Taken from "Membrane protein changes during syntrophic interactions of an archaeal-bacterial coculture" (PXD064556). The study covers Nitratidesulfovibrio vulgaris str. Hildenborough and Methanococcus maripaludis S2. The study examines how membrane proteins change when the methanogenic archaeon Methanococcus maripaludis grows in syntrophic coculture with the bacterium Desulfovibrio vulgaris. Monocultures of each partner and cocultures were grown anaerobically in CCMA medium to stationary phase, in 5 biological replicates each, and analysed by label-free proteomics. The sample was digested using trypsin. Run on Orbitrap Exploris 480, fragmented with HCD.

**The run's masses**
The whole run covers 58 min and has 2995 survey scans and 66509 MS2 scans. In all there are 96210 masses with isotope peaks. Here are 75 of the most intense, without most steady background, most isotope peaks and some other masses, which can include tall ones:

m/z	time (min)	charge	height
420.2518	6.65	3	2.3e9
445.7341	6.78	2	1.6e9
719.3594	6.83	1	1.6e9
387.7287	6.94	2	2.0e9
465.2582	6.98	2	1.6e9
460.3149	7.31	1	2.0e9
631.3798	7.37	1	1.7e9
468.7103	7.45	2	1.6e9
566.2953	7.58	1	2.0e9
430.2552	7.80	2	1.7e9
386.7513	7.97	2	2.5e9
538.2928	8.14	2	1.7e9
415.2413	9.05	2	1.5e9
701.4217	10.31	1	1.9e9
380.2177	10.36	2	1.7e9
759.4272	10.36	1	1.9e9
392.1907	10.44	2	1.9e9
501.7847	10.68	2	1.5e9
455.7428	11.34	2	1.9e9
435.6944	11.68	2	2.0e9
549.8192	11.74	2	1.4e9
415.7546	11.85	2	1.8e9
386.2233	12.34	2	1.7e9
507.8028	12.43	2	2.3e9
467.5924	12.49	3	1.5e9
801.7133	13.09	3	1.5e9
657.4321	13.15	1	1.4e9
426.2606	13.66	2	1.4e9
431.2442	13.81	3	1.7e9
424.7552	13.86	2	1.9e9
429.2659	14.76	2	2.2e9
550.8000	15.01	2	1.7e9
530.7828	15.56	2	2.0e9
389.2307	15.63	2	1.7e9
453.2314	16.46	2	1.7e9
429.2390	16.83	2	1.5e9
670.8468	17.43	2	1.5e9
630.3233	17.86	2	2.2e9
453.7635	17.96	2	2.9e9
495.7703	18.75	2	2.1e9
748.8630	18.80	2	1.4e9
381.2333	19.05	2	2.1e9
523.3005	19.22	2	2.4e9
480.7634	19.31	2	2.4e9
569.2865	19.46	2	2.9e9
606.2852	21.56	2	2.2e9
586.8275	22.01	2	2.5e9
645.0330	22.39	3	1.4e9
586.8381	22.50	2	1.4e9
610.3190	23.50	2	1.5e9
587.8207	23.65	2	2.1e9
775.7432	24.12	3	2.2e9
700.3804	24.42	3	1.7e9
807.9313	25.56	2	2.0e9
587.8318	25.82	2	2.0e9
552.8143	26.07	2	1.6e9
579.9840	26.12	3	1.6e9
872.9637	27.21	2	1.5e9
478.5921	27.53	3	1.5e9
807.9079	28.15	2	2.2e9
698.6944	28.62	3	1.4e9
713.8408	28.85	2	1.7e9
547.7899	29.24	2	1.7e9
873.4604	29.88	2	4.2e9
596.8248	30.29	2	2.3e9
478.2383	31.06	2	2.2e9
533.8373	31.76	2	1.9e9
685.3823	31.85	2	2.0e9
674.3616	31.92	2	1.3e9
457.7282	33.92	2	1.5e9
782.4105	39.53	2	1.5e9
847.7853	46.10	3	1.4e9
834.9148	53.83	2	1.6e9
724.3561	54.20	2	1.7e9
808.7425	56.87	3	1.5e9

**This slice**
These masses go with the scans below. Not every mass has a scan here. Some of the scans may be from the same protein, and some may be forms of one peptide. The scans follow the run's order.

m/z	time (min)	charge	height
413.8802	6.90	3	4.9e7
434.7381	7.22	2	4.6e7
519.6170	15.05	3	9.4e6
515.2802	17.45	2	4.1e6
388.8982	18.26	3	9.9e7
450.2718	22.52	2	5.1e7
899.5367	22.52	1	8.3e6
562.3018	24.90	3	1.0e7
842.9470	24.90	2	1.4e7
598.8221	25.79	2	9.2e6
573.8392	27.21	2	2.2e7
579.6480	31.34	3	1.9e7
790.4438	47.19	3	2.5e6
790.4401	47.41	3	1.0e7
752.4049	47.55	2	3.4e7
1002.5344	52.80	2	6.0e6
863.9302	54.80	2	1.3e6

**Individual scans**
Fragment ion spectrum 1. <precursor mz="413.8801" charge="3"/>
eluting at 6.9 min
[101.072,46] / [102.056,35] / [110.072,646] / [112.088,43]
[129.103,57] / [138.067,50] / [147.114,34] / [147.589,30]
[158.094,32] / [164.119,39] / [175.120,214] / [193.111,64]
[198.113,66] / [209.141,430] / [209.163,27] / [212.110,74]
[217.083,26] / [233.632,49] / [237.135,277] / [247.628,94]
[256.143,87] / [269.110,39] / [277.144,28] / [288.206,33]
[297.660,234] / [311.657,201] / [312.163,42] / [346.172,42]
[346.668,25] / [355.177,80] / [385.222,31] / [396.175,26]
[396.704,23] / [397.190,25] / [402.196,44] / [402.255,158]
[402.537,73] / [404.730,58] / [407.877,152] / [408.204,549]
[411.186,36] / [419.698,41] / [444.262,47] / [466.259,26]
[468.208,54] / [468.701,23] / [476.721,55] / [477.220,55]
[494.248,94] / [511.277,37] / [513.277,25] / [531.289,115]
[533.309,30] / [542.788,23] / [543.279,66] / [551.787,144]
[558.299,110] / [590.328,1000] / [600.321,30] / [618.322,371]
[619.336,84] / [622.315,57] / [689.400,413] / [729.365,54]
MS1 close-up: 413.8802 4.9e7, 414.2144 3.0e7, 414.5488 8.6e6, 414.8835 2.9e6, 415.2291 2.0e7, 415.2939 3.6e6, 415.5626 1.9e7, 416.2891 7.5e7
Best match: HREAQSENIR (99%)
From: Outer membrane protein assembly factor BamD (bamD, Q72B03, Nitratidesulfovibrio vulgaris)
Ions assigned:
| m/z | ion |
|---|---|
| 175.12 | y1 |
| 288.21 | y2 |
| 402.26 | y3 |
| 531.29 | y4 |
| 618.32 | y5 |
| 551.79 | y9(2+) |
| 147.59 | b2(2+) |
| 212.11 | b3(2+) |
| 494.25 | b4 |
| 247.63 | b4(2+) |
| 622.32 | b5 |
| 311.66 | b5(2+) |
| 355.18 | b6(2+) |
| 419.70 | b7(2+) |
| 476.72 | b8(2+) |
| 158.09 | y1-NH3 |
| 385.22 | y3-NH3 |
| 193.11 | y3-NH3(2+) |
| 513.28 | y4-H2O |
| 600.32 | y5-H2O |
| 729.37 | y6-NH3 |
| 542.79 | y9-H2O(2+) |
| 543.28 | y9-NH3(2+) |
| 277.14 | b2-NH3 |
| 477.22 | b4-NH3 |
| 346.17 | b6-H2O(2+) |
| 346.67 | b6-NH3(2+) |
| 411.19 | b7-NH3(2+) |
| 468.21 | b8-NH3(2+) |
| 466.26 | a4 |
| 407.88 | parent-H2O(3+) |
| 408.20 | parent-NH3(3+) |
| 217.08 | int. SE |
| 101.07 | Q immonium |
| 102.06 | E immonium |
| 110.07 | H immonium |
| 112.09 | R-NH3 immonium |

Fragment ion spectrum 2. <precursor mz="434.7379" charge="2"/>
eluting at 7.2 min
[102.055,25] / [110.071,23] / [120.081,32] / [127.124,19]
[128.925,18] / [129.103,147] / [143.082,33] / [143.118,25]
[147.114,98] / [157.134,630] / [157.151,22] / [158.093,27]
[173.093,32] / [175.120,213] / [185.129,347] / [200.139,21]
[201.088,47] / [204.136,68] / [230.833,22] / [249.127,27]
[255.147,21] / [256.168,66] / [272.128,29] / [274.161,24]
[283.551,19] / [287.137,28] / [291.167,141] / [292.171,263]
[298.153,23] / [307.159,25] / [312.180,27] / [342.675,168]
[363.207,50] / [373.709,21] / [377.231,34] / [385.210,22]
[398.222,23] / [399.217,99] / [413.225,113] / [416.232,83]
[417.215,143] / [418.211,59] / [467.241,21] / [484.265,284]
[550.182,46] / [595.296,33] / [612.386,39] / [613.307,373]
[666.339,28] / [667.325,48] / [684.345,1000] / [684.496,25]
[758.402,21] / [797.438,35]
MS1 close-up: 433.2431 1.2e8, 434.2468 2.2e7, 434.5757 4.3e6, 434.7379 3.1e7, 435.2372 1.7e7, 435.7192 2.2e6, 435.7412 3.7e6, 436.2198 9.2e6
Best match: ALAEATHR (99%)
From: NAD-dependent epimerase/dehydratase (DVU_2932, Q727C3, Nitratidesulfovibrio vulgaris)
Ions assigned:
| m/z | ion |
|---|---|
| 175.12 | y1 |
| 312.18 | y2 |
| 413.23 | y3 |
| 484.27 | y4 |
| 613.31 | y5 |
| 307.16 | y5(2+) |
| 684.35 | y6 |
| 342.68 | y6(2+) |
| 797.44 | y7 |
| 399.22 | y7(2+) |
| 185.13 | b2 |
| 256.17 | b3 |
| 385.21 | b4 |
| 158.09 | y1-NH3 |
| 467.24 | y4-NH3 |
| 595.30 | y5-H2O |
| 298.15 | y5-H2O(2+) |
| 666.34 | y6-H2O |
| 667.33 | y6-NH3 |
| 157.13 | a2 |
| 173.09 | int. AT |
| 201.09 | int. AE |
| 102.06 | E immonium |
| 110.07 | H immonium |

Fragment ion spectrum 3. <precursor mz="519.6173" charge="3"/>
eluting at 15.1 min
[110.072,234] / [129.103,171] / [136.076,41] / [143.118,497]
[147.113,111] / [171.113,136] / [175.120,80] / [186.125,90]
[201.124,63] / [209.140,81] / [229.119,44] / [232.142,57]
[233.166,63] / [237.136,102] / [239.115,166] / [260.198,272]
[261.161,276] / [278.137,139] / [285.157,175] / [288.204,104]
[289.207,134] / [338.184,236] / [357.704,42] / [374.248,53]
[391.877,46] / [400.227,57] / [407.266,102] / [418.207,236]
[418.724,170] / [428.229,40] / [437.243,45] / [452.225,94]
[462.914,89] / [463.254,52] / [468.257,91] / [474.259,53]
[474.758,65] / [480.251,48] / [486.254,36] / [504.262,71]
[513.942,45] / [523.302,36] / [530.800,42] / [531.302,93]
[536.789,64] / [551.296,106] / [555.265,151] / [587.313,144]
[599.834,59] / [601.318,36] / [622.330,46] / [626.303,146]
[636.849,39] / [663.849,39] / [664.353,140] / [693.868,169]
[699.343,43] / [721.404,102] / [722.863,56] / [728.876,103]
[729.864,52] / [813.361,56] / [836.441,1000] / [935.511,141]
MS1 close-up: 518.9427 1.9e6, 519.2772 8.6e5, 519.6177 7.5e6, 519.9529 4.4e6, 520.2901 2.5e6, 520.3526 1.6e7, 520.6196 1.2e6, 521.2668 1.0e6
Best match: GINVTHVPIAHGEGR (99%)
From: Phosphoribosylformylglycinamidine synthase subunit PurQ (purQ, Q6M0U0, Methanococcus maripaludis)
Ions assigned:
| m/z | ion |
|---|---|
| 175.12 | y1 |
| 232.14 | y2 |
| 418.21 | y4 |
| 555.27 | y5 |
| 278.14 | y5(2+) |
| 626.30 | y6 |
| 836.44 | y8 |
| 418.72 | y8(2+) |
| 935.51 | y9 |
| 468.26 | y9(2+) |
| 536.79 | y10(2+) |
| 587.31 | y11(2+) |
| 636.85 | y12(2+) |
| 693.87 | y13(2+) |
| 462.91 | y13(3+) |
| 171.11 | b2 |
| 285.16 | b3 |
| 622.33 | b6 |
| 721.40 | b7 |
| 143.12 | a2 |
| 513.94 | parent-NH3(3+) |
| 201.12 | int. VT |
| 209.14 | int. HV-CO |
| 237.14 | int. HV |
| 239.12 | int. TH |
| 338.18 | int. VTH |
| 452.23 | int. NVTH |
| 110.07 | H immonium |

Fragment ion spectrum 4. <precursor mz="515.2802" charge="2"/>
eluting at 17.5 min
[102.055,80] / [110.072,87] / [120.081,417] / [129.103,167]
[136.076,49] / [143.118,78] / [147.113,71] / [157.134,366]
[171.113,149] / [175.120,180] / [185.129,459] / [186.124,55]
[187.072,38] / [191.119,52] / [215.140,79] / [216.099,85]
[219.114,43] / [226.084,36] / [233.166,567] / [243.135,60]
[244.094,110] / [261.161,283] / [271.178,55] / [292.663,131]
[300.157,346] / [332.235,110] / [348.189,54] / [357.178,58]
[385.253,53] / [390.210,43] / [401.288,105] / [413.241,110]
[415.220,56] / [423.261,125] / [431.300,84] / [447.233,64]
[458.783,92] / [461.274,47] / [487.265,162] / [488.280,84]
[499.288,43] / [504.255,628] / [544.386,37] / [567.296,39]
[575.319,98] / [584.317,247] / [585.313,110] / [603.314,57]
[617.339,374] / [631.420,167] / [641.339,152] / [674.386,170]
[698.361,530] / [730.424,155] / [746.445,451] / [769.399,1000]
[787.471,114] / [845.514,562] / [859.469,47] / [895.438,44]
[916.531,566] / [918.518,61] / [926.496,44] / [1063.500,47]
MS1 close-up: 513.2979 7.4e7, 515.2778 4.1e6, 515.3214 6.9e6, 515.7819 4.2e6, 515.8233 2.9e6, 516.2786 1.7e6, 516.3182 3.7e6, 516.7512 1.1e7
Best match: LFAGGPPGTGR (99%)
From: NAD-dependent epimerase/dehydratase (DVU_2932, Q727C3, Nitratidesulfovibrio vulgaris)
Ions assigned:
| m/z | ion |
|---|---|
| 175.12 | y1 |
| 390.21 | y4 |
| 487.27 | y5 |
| 584.32 | y6 |
| 292.66 | y6(2+) |
| 641.34 | y7 |
| 698.36 | y8 |
| 769.40 | y9 |
| 261.16 | b2 |
| 567.30 | y6-NH3 |
| 233.17 | a2 |
| 216.10 | int. GTG |
| 120.08 | F immonium |
Further peaks fit a co-eluting peptide: IAVDSLVGKK (2+, m/z 515.32): y1 147.11, b2 185.13, y4 431.30, y5 544.39, y6 631.42, y7 746.45, y8 845.51

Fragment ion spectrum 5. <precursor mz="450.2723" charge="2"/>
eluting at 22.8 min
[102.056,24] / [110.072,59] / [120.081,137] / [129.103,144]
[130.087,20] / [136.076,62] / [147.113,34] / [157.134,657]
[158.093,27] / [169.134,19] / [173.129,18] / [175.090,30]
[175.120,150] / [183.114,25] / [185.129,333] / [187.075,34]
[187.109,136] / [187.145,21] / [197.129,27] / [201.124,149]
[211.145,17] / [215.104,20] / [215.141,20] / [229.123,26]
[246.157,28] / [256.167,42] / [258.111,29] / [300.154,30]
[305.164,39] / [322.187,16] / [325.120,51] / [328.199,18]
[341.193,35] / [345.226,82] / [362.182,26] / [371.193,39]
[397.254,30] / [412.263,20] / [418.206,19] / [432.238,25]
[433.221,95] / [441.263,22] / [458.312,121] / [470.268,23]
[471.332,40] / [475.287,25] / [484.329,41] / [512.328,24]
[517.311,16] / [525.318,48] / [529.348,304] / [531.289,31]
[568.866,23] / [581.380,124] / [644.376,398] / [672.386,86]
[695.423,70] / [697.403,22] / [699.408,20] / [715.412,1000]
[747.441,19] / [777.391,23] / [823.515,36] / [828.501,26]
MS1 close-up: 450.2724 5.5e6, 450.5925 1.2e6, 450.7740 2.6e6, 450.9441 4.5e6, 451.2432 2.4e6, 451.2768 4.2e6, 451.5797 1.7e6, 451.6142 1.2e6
Best match: ALADALVAR (99%)
From: NAD-dependent epimerase/dehydratase (DVU_2932, Q727C3, Nitratidesulfovibrio vulgaris)
Ions assigned:
| m/z | ion |
|---|---|
| 175.12 | y1 |
| 246.16 | y2 |
| 345.23 | y3 |
| 458.31 | y4 |
| 529.35 | y5 |
| 644.38 | y6 |
| 715.41 | y7 |
| 828.50 | y8 |
| 185.13 | b2 |
| 256.17 | b3 |
| 371.19 | b4 |
| 158.09 | y1-NH3 |
| 328.20 | y3-NH3 |
| 697.40 | y7-H2O |
| 157.13 | a2 |
| 441.26 | parent-H2O(2+) |
| 258.11 | int. ADA |
| 300.15 | int. LAD |
Further peaks fit a co-eluting peptide: DVLTVKNPPLVR (3+, m/z 450.94): b2 215.10, y4 484.33, y5 581.38, y6 695.42, y7 823.52

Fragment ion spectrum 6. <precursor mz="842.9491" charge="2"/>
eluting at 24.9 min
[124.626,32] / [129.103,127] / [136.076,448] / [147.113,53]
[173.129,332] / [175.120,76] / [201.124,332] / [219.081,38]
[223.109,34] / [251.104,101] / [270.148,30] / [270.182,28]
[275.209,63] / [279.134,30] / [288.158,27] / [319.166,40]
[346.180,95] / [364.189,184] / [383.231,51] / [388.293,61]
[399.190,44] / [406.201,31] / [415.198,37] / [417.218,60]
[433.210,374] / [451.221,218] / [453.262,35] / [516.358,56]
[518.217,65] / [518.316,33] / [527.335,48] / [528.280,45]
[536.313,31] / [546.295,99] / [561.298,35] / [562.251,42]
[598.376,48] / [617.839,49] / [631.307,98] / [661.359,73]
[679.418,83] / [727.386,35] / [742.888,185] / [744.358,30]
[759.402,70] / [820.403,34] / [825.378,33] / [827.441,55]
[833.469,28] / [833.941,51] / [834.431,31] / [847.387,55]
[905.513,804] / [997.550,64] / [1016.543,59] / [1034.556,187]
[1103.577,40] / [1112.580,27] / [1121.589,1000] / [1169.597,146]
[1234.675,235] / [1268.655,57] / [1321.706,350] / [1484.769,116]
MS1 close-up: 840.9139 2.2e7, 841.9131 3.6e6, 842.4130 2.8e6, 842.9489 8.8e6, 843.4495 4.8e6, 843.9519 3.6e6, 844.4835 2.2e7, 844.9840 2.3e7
Best match: SLYSISEPEYQLKK (99%)
From: Phosphoribosylformylglycinamidine synthase subunit PurQ (purQ, Q6M0U0, Methanococcus maripaludis)
Ions assigned:
| m/z | ion |
|---|---|
| 147.11 | y1 |
| 275.21 | y2 |
| 388.29 | y3 |
| 516.36 | y4 |
| 679.42 | y5 |
| 905.51 | y7 |
| 453.26 | y7(2+) |
| 1034.56 | y8 |
| 1121.59 | y9 |
| 561.30 | y9(2+) |
| 1234.68 | y10 |
| 617.84 | y10(2+) |
| 1321.71 | y11 |
| 661.36 | y11(2+) |
| 1484.77 | y12 |
| 742.89 | y12(2+) |
| 201.12 | b2 |
| 364.19 | b3 |
| 451.22 | b4 |
| 129.10 | y1-H2O |
| 1016.54 | y8-H2O |
| 1103.58 | y9-H2O |
| 346.18 | b3-H2O |
| 433.21 | b4-H2O |
| 546.30 | b5-H2O |
| 173.13 | a2 |
| 833.94 | parent-H2O(2+) |
| 834.43 | parent-NH3(2+) |
| 223.11 | int. YS-CO |
| 251.10 | int. YS |
| 270.15 | int. SIS-H2O |
| 288.16 | int. SIS |
| 759.40 | int. PEYQLK |
| 136.08 | Y immonium |

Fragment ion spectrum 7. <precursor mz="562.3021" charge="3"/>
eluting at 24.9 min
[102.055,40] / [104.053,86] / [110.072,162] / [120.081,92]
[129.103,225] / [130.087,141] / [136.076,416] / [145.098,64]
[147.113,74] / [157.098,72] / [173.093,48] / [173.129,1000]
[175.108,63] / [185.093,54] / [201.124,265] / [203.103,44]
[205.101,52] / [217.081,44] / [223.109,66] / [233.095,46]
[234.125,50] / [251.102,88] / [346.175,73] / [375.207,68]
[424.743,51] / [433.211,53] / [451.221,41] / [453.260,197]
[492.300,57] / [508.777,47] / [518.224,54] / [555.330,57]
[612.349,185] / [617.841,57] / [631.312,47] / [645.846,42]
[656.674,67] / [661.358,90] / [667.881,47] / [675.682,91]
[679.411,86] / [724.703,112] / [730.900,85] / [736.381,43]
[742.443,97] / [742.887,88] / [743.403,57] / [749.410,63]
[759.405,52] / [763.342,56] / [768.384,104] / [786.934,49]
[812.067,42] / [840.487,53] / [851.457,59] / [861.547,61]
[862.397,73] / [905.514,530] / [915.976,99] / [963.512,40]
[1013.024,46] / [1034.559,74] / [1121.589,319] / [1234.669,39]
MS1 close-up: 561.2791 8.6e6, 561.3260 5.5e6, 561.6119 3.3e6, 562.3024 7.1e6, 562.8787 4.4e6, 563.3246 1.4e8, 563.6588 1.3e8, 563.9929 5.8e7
The same neutral mass as scan 6, in a different charge state and at about the same time. Recurring here: scan 6's y7, y7(2+), y8, y9, y10, y10(2+), y11(2+) and y12(2+).
Best match: SLYSISEPEYQLKK (99%)
From: Phosphoribosylformylglycinamidine synthase subunit PurQ (purQ, Q6M0U0, Methanococcus maripaludis)
Ions assigned:
| m/z | ion |
|---|---|
| 147.11 | y1 |
| 679.41 | y5 |
| 905.51 | y7 |
| 453.26 | y7(2+) |
| 1034.56 | y8 |
| 1121.59 | y9 |
| 1234.67 | y10 |
| 617.84 | y10(2+) |
| 661.36 | y11(2+) |
| 742.89 | y12(2+) |
| 201.12 | b2 |
| 451.22 | b4 |
| 129.10 | y1-H2O |
| 130.09 | y1-NH3 |
| 508.78 | y8-H2O(2+) |
| 346.18 | b3-H2O |
| 433.21 | b4-H2O |
| 173.13 | a2 |
| 217.08 | int. SE |
| 223.11 | int. YS-CO |
| 233.10 | int. YS-H2O |
| 251.10 | int. YS |
| 518.22 | int. PEYQ |
| 631.31 | int. PEYQL |
| 759.41 | int. PEYQLK |
| 102.06 | E immonium |
| 136.08 | Y immonium |

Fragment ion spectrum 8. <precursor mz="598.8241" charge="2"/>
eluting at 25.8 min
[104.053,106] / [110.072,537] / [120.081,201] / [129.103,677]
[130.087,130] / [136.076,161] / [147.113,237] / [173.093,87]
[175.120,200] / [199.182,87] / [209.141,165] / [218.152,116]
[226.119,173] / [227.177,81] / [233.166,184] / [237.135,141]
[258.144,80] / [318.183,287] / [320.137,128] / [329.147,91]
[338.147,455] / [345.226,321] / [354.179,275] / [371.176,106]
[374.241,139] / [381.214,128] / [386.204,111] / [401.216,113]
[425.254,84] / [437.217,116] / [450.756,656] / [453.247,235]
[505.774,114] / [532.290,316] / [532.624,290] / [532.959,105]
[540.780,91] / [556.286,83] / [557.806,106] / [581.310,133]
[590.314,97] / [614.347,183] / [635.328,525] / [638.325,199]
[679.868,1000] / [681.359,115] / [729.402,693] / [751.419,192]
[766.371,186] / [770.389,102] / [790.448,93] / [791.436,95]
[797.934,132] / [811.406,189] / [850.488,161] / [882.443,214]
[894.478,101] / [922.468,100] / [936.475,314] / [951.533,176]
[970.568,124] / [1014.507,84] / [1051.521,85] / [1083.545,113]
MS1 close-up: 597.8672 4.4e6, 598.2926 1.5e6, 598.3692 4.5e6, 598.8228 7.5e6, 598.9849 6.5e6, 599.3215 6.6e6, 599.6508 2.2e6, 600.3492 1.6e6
Best match: IFGLMPHPER (90%)
From: Phosphoribosylformylglycinamidine synthase subunit PurQ (purQ, Q6M0U0, Methanococcus maripaludis)
Ions assigned:
| m/z | ion |
|---|---|
| 175.12 | y1 |
| 401.22 | y3 |
| 635.33 | y5 |
| 766.37 | y6 |
| 936.48 | y8 |
| 1083.55 | y9 |
| 318.18 | b3 |
| 233.17 | a2 |
| 104.05 | M immonium |
| 110.07 | H immonium |
| 120.08 | F immonium |

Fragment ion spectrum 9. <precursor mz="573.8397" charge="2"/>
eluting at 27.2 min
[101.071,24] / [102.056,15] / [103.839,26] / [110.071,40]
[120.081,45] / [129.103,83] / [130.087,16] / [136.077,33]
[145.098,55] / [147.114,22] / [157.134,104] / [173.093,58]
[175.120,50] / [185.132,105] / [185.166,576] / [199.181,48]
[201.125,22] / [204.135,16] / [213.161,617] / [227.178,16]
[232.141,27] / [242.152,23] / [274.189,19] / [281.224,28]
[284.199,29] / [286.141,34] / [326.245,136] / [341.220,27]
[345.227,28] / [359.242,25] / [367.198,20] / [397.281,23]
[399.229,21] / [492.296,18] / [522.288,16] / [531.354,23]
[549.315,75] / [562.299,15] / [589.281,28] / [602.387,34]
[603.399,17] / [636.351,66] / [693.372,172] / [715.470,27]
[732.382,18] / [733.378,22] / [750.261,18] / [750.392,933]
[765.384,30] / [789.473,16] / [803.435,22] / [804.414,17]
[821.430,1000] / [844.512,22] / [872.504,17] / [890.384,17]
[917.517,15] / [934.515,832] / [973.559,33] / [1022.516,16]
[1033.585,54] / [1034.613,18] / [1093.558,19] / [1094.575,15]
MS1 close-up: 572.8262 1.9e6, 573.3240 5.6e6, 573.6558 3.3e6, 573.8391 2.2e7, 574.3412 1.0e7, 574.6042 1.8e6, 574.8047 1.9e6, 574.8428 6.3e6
Best match: IVIAGGSGFIGR (99%)
From: NAD-dependent epimerase/dehydratase (DVU_2932, Q727C3, Nitratidesulfovibrio vulgaris)
Ions assigned:
| m/z | ion |
|---|---|
| 175.12 | y1 |
| 232.14 | y2 |
| 345.23 | y3 |
| 492.30 | y4 |
| 549.32 | y5 |
| 636.35 | y6 |
| 693.37 | y7 |
| 750.39 | y8 |
| 821.43 | y9 |
| 934.52 | y10 |
| 1033.59 | y11 |
| 213.16 | b2 |
| 326.25 | b3 |
| 397.28 | b4 |
| 732.38 | y8-H2O |
| 185.17 | a2 |
| 242.15 | int. IAG |
| 284.20 | int. VIA |
| 341.22 | int. VIAG |
| 120.08 | F immonium |
Further peaks fit a co-eluting peptide: TAEELAAIVTK (2+, m/z 573.33): y1 147.11, b2 173.09, y5 531.35, y6 602.39, y7 715.47, y8 844.51, y9 973.56

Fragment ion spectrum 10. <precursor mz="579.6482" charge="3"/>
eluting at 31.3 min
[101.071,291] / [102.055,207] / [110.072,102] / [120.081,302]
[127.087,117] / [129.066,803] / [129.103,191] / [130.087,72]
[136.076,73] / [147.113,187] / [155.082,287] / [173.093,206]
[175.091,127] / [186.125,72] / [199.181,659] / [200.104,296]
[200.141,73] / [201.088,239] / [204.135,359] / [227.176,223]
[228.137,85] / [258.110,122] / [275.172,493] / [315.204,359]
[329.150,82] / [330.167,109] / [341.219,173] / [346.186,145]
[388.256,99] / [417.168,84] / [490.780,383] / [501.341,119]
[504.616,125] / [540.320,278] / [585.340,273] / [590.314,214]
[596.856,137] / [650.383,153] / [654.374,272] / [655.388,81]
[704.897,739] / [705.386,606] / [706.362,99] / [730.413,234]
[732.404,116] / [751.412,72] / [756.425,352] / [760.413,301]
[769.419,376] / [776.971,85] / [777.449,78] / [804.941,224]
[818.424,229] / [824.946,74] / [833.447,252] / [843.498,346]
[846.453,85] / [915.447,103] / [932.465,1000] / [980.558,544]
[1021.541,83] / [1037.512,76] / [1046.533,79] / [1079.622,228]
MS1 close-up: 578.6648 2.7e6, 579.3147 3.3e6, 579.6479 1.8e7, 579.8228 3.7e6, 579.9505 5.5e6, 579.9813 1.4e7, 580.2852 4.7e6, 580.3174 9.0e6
Best match: AGAETDIVHINDLIAGK (99%)
From: Phosphoribosylformylglycinamidine synthase subunit PurQ (purQ, Q6M0U0, Methanococcus maripaludis)
Ions assigned:
| m/z | ion |
|---|---|
| 147.11 | y1 |
| 204.14 | y2 |
| 275.17 | y3 |
| 388.26 | y4 |
| 501.34 | y5 |
| 730.41 | y7 |
| 843.50 | y8 |
| 980.56 | y9 |
| 490.78 | y9(2+) |
| 1079.62 | y10 |
| 540.32 | y10(2+) |
| 596.86 | y11(2+) |
| 654.37 | y12(2+) |
| 704.90 | y13(2+) |
| 769.42 | y14(2+) |
| 804.94 | y15(2+) |
| 833.45 | y16(2+) |
| 129.07 | b2 |
| 200.10 | b3 |
| 329.15 | b4 |
| 129.10 | y1-H2O |
| 130.09 | y1-NH3 |
| 186.13 | y2-H2O |
| 760.41 | y14-H2O(2+) |
| 101.07 | a2 |
| 173.09 | int. AE-CO |
| 200.14 | int. IN-CO |
| 201.09 | int. AE |
| 228.14 | int. IN |
| 258.11 | int. GAE |
| 330.17 | int. TDI |
| 102.06 | E immonium |
| 110.07 | H immonium |
Further peaks fit a co-eluting peptide: LINLDMIGNR (2+, m/z 579.82): b2 227.18, b3 341.22, y3 346.19, y5 590.31, y7 818.42, y8 932.47

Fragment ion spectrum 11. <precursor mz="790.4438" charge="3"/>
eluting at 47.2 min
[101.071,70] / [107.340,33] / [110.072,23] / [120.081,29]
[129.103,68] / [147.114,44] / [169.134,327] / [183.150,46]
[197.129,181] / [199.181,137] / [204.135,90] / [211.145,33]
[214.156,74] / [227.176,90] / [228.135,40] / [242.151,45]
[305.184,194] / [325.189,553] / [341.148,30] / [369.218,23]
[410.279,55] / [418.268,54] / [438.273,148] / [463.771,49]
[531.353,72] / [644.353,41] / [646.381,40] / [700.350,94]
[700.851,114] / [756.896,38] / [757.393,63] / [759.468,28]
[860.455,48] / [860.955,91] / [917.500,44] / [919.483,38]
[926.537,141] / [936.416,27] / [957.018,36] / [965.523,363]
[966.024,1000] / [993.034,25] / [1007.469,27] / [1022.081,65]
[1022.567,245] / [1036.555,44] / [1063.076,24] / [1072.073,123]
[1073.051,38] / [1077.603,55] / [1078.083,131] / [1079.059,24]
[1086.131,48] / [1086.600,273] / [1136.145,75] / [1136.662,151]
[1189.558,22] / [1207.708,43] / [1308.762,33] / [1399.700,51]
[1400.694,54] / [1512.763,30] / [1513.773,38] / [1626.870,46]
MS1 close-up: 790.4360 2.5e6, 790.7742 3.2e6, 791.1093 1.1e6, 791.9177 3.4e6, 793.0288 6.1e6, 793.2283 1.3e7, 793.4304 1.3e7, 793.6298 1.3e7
Best match: LLASGFSFTHTAPIPALEDILR (90%)
From: NAD-dependent epimerase/dehydratase (DVU_2932, Q727C3, Nitratidesulfovibrio vulgaris)
Ions assigned:
| m/z | ion |
|---|---|
| 926.54 | y8 |
| 463.77 | y8(2+) |
| 1207.71 | y11 |
| 1308.76 | y12 |
| 993.03 | y18(2+) |
| 1036.56 | y19(2+) |
| 1072.07 | y20(2+) |
| 227.18 | b2 |
| 199.18 | a2 |
| 110.07 | H immonium |
| 120.08 | F immonium |

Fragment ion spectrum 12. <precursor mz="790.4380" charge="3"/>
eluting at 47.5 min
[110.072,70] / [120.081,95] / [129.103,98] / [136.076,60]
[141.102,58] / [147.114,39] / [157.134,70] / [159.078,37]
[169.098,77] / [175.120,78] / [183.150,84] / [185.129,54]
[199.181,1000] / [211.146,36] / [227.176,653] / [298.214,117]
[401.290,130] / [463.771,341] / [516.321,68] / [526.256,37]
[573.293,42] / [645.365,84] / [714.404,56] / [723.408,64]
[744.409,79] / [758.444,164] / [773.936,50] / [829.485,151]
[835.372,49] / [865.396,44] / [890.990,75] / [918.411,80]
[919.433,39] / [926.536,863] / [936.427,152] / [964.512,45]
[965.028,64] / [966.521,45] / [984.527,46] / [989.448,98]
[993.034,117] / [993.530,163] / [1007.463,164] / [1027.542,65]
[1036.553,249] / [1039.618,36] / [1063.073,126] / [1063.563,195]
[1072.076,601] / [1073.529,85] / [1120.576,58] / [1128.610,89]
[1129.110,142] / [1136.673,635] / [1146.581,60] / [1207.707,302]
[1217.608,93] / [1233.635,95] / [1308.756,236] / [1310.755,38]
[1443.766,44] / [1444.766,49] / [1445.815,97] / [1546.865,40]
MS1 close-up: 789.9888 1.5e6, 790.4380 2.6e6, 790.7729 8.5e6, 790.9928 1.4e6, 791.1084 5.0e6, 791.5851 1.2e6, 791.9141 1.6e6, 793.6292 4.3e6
Same precursor as scan 11 and at about the same time. Recurring here: that scan's b2, y8, y8(2+), y11, y12, y18(2+), y19(2+) and y20(2+).
Best match: LLASGFSFTHTAPIPALEDILR (99%)
From: NAD-dependent epimerase/dehydratase (DVU_2932, Q727C3, Nitratidesulfovibrio vulgaris)
Ions assigned:
| m/z | ion |
|---|---|
| 175.12 | y1 |
| 401.29 | y3 |
| 516.32 | y4 |
| 645.37 | y5 |
| 758.44 | y6 |
| 829.49 | y7 |
| 926.54 | y8 |
| 463.77 | y8(2+) |
| 1039.62 | y9 |
| 1136.67 | y10 |
| 1207.71 | y11 |
| 1308.76 | y12 |
| 1445.82 | y13 |
| 723.41 | y13(2+) |
| 1546.87 | y14 |
| 773.94 | y14(2+) |
| 890.99 | y16(2+) |
| 964.51 | y17(2+) |
| 993.03 | y18(2+) |
| 1036.55 | y19(2+) |
| 1072.08 | y20(2+) |
| 1128.61 | y21(2+) |
| 227.18 | b2 |
| 298.21 | b3 |
| 1233.64 | b12 |
| 1443.77 | b14 |
| 714.40 | y13-H2O(2+) |
| 984.53 | y18-NH3(2+) |
| 1027.54 | y19-H2O(2+) |
| 1063.07 | y20-H2O(2+) |
| 1063.56 | y20-NH3(2+) |
| 199.18 | a2 |
| 141.10 | int. AP-CO |
| 157.13 | int. LA-CO |
| 159.08 | int. AS |
| 169.10 | int. AP |
| 183.15 | int. PI-CO |
| 185.13 | int. LA |
| 211.15 | int. PI |
| 526.26 | int. PALED |
| 110.07 | H immonium |
| 120.08 | F immonium |
| 993.53 | y18(2+) 13C |
| 1129.11 | y21(2+) 13C |
| 1444.77 | b14 13C |

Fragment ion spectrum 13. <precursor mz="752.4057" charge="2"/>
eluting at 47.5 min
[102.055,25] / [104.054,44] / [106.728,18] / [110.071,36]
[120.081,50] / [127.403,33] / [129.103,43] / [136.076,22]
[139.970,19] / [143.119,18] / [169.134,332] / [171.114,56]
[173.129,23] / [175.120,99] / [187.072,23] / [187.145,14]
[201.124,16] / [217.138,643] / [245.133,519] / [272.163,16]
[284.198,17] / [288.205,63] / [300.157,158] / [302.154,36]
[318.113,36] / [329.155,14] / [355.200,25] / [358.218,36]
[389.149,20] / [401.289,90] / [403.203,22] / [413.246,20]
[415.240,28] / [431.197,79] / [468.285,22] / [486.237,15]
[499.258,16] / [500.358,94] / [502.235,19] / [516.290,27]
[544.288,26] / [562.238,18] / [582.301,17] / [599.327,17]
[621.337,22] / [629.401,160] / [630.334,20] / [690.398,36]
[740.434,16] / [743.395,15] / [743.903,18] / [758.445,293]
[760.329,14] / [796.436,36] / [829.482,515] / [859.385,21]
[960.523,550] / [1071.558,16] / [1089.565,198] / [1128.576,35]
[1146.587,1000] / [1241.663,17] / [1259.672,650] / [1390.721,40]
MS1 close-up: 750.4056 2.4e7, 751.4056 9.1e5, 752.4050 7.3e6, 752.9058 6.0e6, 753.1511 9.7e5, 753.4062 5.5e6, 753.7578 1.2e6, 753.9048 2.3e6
Best match: LMLGEMAEEVLLR (99%)
From: NAD-dependent epimerase/dehydratase (DVU_2932, Q727C3, Nitratidesulfovibrio vulgaris)
Ions assigned:
| m/z | ion |
|---|---|
| 175.12 | y1 |
| 288.21 | y2 |
| 401.29 | y3 |
| 500.36 | y4 |
| 629.40 | y5 |
| 758.45 | y6 |
| 829.48 | y7 |
| 960.52 | y8 |
| 1089.57 | y9 |
| 1146.59 | y10 |
| 1259.67 | y11 |
| 630.33 | y11(2+) |
| 1390.72 | y12 |
| 245.13 | b2 |
| 358.22 | b3 |
| 415.24 | b4 |
| 544.29 | b5 |
| 740.43 | y6-H2O |
| 1071.56 | y9-H2O |
| 1128.58 | y10-H2O |
| 1241.66 | y11-H2O |
| 621.34 | y11-H2O(2+) |
| 217.14 | a2 |
| 516.29 | a5 |
| 743.40 | parent-H2O(2+) |
| 143.12 | int. LG-CO |
| 171.11 | int. LG |
| 187.07 | int. GE |
| 300.16 | int. LGE |
| 302.15 | int. MLG |
| 318.11 | int. GEM |
| 389.15 | int. GEMA |
| 431.20 | int. MLGE |
| 102.06 | E immonium |
| 104.05 | M immonium |
| 743.90 | parent-H2O(2+) 13C |

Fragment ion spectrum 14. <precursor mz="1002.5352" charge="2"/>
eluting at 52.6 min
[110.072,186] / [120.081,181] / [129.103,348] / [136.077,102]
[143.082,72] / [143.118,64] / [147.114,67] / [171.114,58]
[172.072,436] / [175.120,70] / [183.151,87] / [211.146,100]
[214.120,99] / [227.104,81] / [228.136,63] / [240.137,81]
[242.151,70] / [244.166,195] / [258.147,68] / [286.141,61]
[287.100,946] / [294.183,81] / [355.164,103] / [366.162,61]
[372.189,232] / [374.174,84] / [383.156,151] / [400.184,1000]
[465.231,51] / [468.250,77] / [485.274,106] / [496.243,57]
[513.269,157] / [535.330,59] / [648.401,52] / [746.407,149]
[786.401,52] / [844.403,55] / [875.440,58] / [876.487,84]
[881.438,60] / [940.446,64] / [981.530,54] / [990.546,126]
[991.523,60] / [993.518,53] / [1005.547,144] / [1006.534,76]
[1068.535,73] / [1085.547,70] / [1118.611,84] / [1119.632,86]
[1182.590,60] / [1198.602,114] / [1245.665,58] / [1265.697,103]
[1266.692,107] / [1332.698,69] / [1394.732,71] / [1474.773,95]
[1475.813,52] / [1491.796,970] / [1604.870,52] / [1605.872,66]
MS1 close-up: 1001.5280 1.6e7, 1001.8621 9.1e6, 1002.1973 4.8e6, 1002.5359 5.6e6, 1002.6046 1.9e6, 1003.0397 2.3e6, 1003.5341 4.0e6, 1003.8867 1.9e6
Best match: NGDIIPEFIENNLQIFK (99%)
From: Phosphoribosylformylglycinamidine synthase subunit PurQ (purQ, Q6M0U0, Methanococcus maripaludis)
Ions assigned:
| m/z | ion |
|---|---|
| 147.11 | y1 |
| 294.18 | y2 |
| 535.33 | y4 |
| 648.40 | y5 |
| 876.49 | y7 |
| 1005.55 | y8 |
| 1118.61 | y9 |
| 1265.70 | y10 |
| 1394.73 | y11 |
| 1491.80 | y12 |
| 746.41 | y12(2+) |
| 1604.87 | y13 |
| 172.07 | b2 |
| 287.10 | b3 |
| 400.18 | b4 |
| 513.27 | b5 |
| 129.10 | y1-H2O |
| 1474.77 | y12-NH3 |
| 383.16 | b4-NH3 |
| 496.24 | b5-NH3 |
| 372.19 | a4 |
| 485.27 | a5 |
| 993.52 | parent-H2O(2+) |
| 183.15 | int. IP-CO |
| 211.15 | int. IP |
| 227.10 | int. PE |
| 228.14 | int. NL |
| 242.15 | int. LQ |
| 286.14 | int. GDI |
| 374.17 | int. PEF |
| 120.08 | F immonium |
| 1266.69 | y10 13C |
| 1605.87 | y13 13C |

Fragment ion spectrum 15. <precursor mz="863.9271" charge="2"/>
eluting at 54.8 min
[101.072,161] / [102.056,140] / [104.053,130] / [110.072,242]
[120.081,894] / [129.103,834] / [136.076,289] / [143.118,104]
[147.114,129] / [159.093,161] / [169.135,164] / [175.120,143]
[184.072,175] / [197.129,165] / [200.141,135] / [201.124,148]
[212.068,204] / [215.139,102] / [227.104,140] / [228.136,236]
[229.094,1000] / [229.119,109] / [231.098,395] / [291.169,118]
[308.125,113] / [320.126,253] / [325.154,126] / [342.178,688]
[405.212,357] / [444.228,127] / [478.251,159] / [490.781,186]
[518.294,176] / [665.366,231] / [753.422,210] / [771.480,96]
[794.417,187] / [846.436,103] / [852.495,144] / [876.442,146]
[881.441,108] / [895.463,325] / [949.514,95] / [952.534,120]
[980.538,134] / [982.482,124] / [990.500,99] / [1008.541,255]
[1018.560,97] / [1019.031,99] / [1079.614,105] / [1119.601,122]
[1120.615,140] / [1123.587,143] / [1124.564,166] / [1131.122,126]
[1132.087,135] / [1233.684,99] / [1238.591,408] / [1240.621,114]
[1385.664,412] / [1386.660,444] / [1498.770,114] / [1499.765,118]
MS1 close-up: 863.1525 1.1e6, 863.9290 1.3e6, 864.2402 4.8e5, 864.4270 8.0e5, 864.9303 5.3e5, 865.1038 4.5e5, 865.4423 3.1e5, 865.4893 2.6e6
Best match: NNLFDDLTEFINSGK (99%)
From: Phosphoribosylformylglycinamidine synthase subunit PurQ (purQ, Q6M0U0, Methanococcus maripaludis)
Ions assigned:
| m/z | ion |
|---|---|
| 147.11 | y1 |
| 291.17 | y3 |
| 405.21 | y4 |
| 518.29 | y5 |
| 665.37 | y6 |
| 794.42 | y7 |
| 895.46 | y8 |
| 1008.54 | y9 |
| 1123.59 | y10 |
| 1238.59 | y11 |
| 1385.66 | y12 |
| 1498.77 | y13 |
| 229.09 | b2 |
| 342.18 | b3 |
| 129.10 | y1-H2O |
| 212.07 | b2-NH3 |
| 325.15 | b3-NH3 |
| 197.13 | int. LT-H2O |
| 200.14 | int. NL-CO |
| 201.12 | int. DL-CO |
| 215.14 | int. LT |
| 228.14 | int. NL |
| 229.12 | int. DL |
| 231.10 | int. TE |
| 102.06 | E immonium |
| 120.08 | F immonium |
| 1386.66 | y12 13C |
| 1499.77 | y13 13C |

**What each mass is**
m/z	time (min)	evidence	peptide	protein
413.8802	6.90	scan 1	HREAQSENIR	bamD
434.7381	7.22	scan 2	ALAEATHR	NAD-dependent epimerase/dehydratase (Q727C3)
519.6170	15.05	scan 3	GINVTHVPIAHGEGR	purQ
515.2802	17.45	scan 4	LFAGGPPGTGR	NAD-dependent epimerase/dehydratase (Q727C3)
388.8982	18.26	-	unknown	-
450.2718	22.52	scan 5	ALADALVAR	NAD-dependent epimerase/dehydratase (Q727C3)
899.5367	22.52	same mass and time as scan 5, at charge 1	ALADALVAR	NAD-dependent epimerase/dehydratase (Q727C3)
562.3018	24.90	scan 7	SLYSISEPEYQLKK	purQ
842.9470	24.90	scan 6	SLYSISEPEYQLKK	purQ
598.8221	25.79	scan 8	IFGLMPHPER	purQ
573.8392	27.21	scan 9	IVIAGGSGFIGR	NAD-dependent epimerase/dehydratase (Q727C3)
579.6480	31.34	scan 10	AGAETDIVHINDLIAGK	purQ
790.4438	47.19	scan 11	LLASGFSFTHTAPIPALEDILR	NAD-dependent epimerase/dehydratase (Q727C3)
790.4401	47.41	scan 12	LLASGFSFTHTAPIPALEDILR	NAD-dependent epimerase/dehydratase (Q727C3)
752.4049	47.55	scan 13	LMLGEMAEEVLLR	NAD-dependent epimerase/dehydratase (Q727C3)
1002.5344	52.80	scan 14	NGDIIPEFIENNLQIFK	purQ
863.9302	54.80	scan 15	NNLFDDLTEFINSGK	purQ

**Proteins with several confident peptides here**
- Scans 2, 4, 5, 9, 11, 12 and 13: 6 peptides of NAD-dependent epimerase/dehydratase (DVU_2932, Q727C3, Nitratidesulfovibrio vulgaris). These scans cover residues 3-23, 99-106, 190-200, 264-276 and 285-306 of its 308 residues.
- Scans 3, 6, 7, 8, 10, 14 and 15: 6 peptides of Phosphoribosylformylglycinamidine synthase subunit PurQ (purQ, Q6M0U0, Methanococcus maripaludis). These scans cover residues 29-45, 78-92, 151-165, 219-242 and 248-264 of its 272 residues.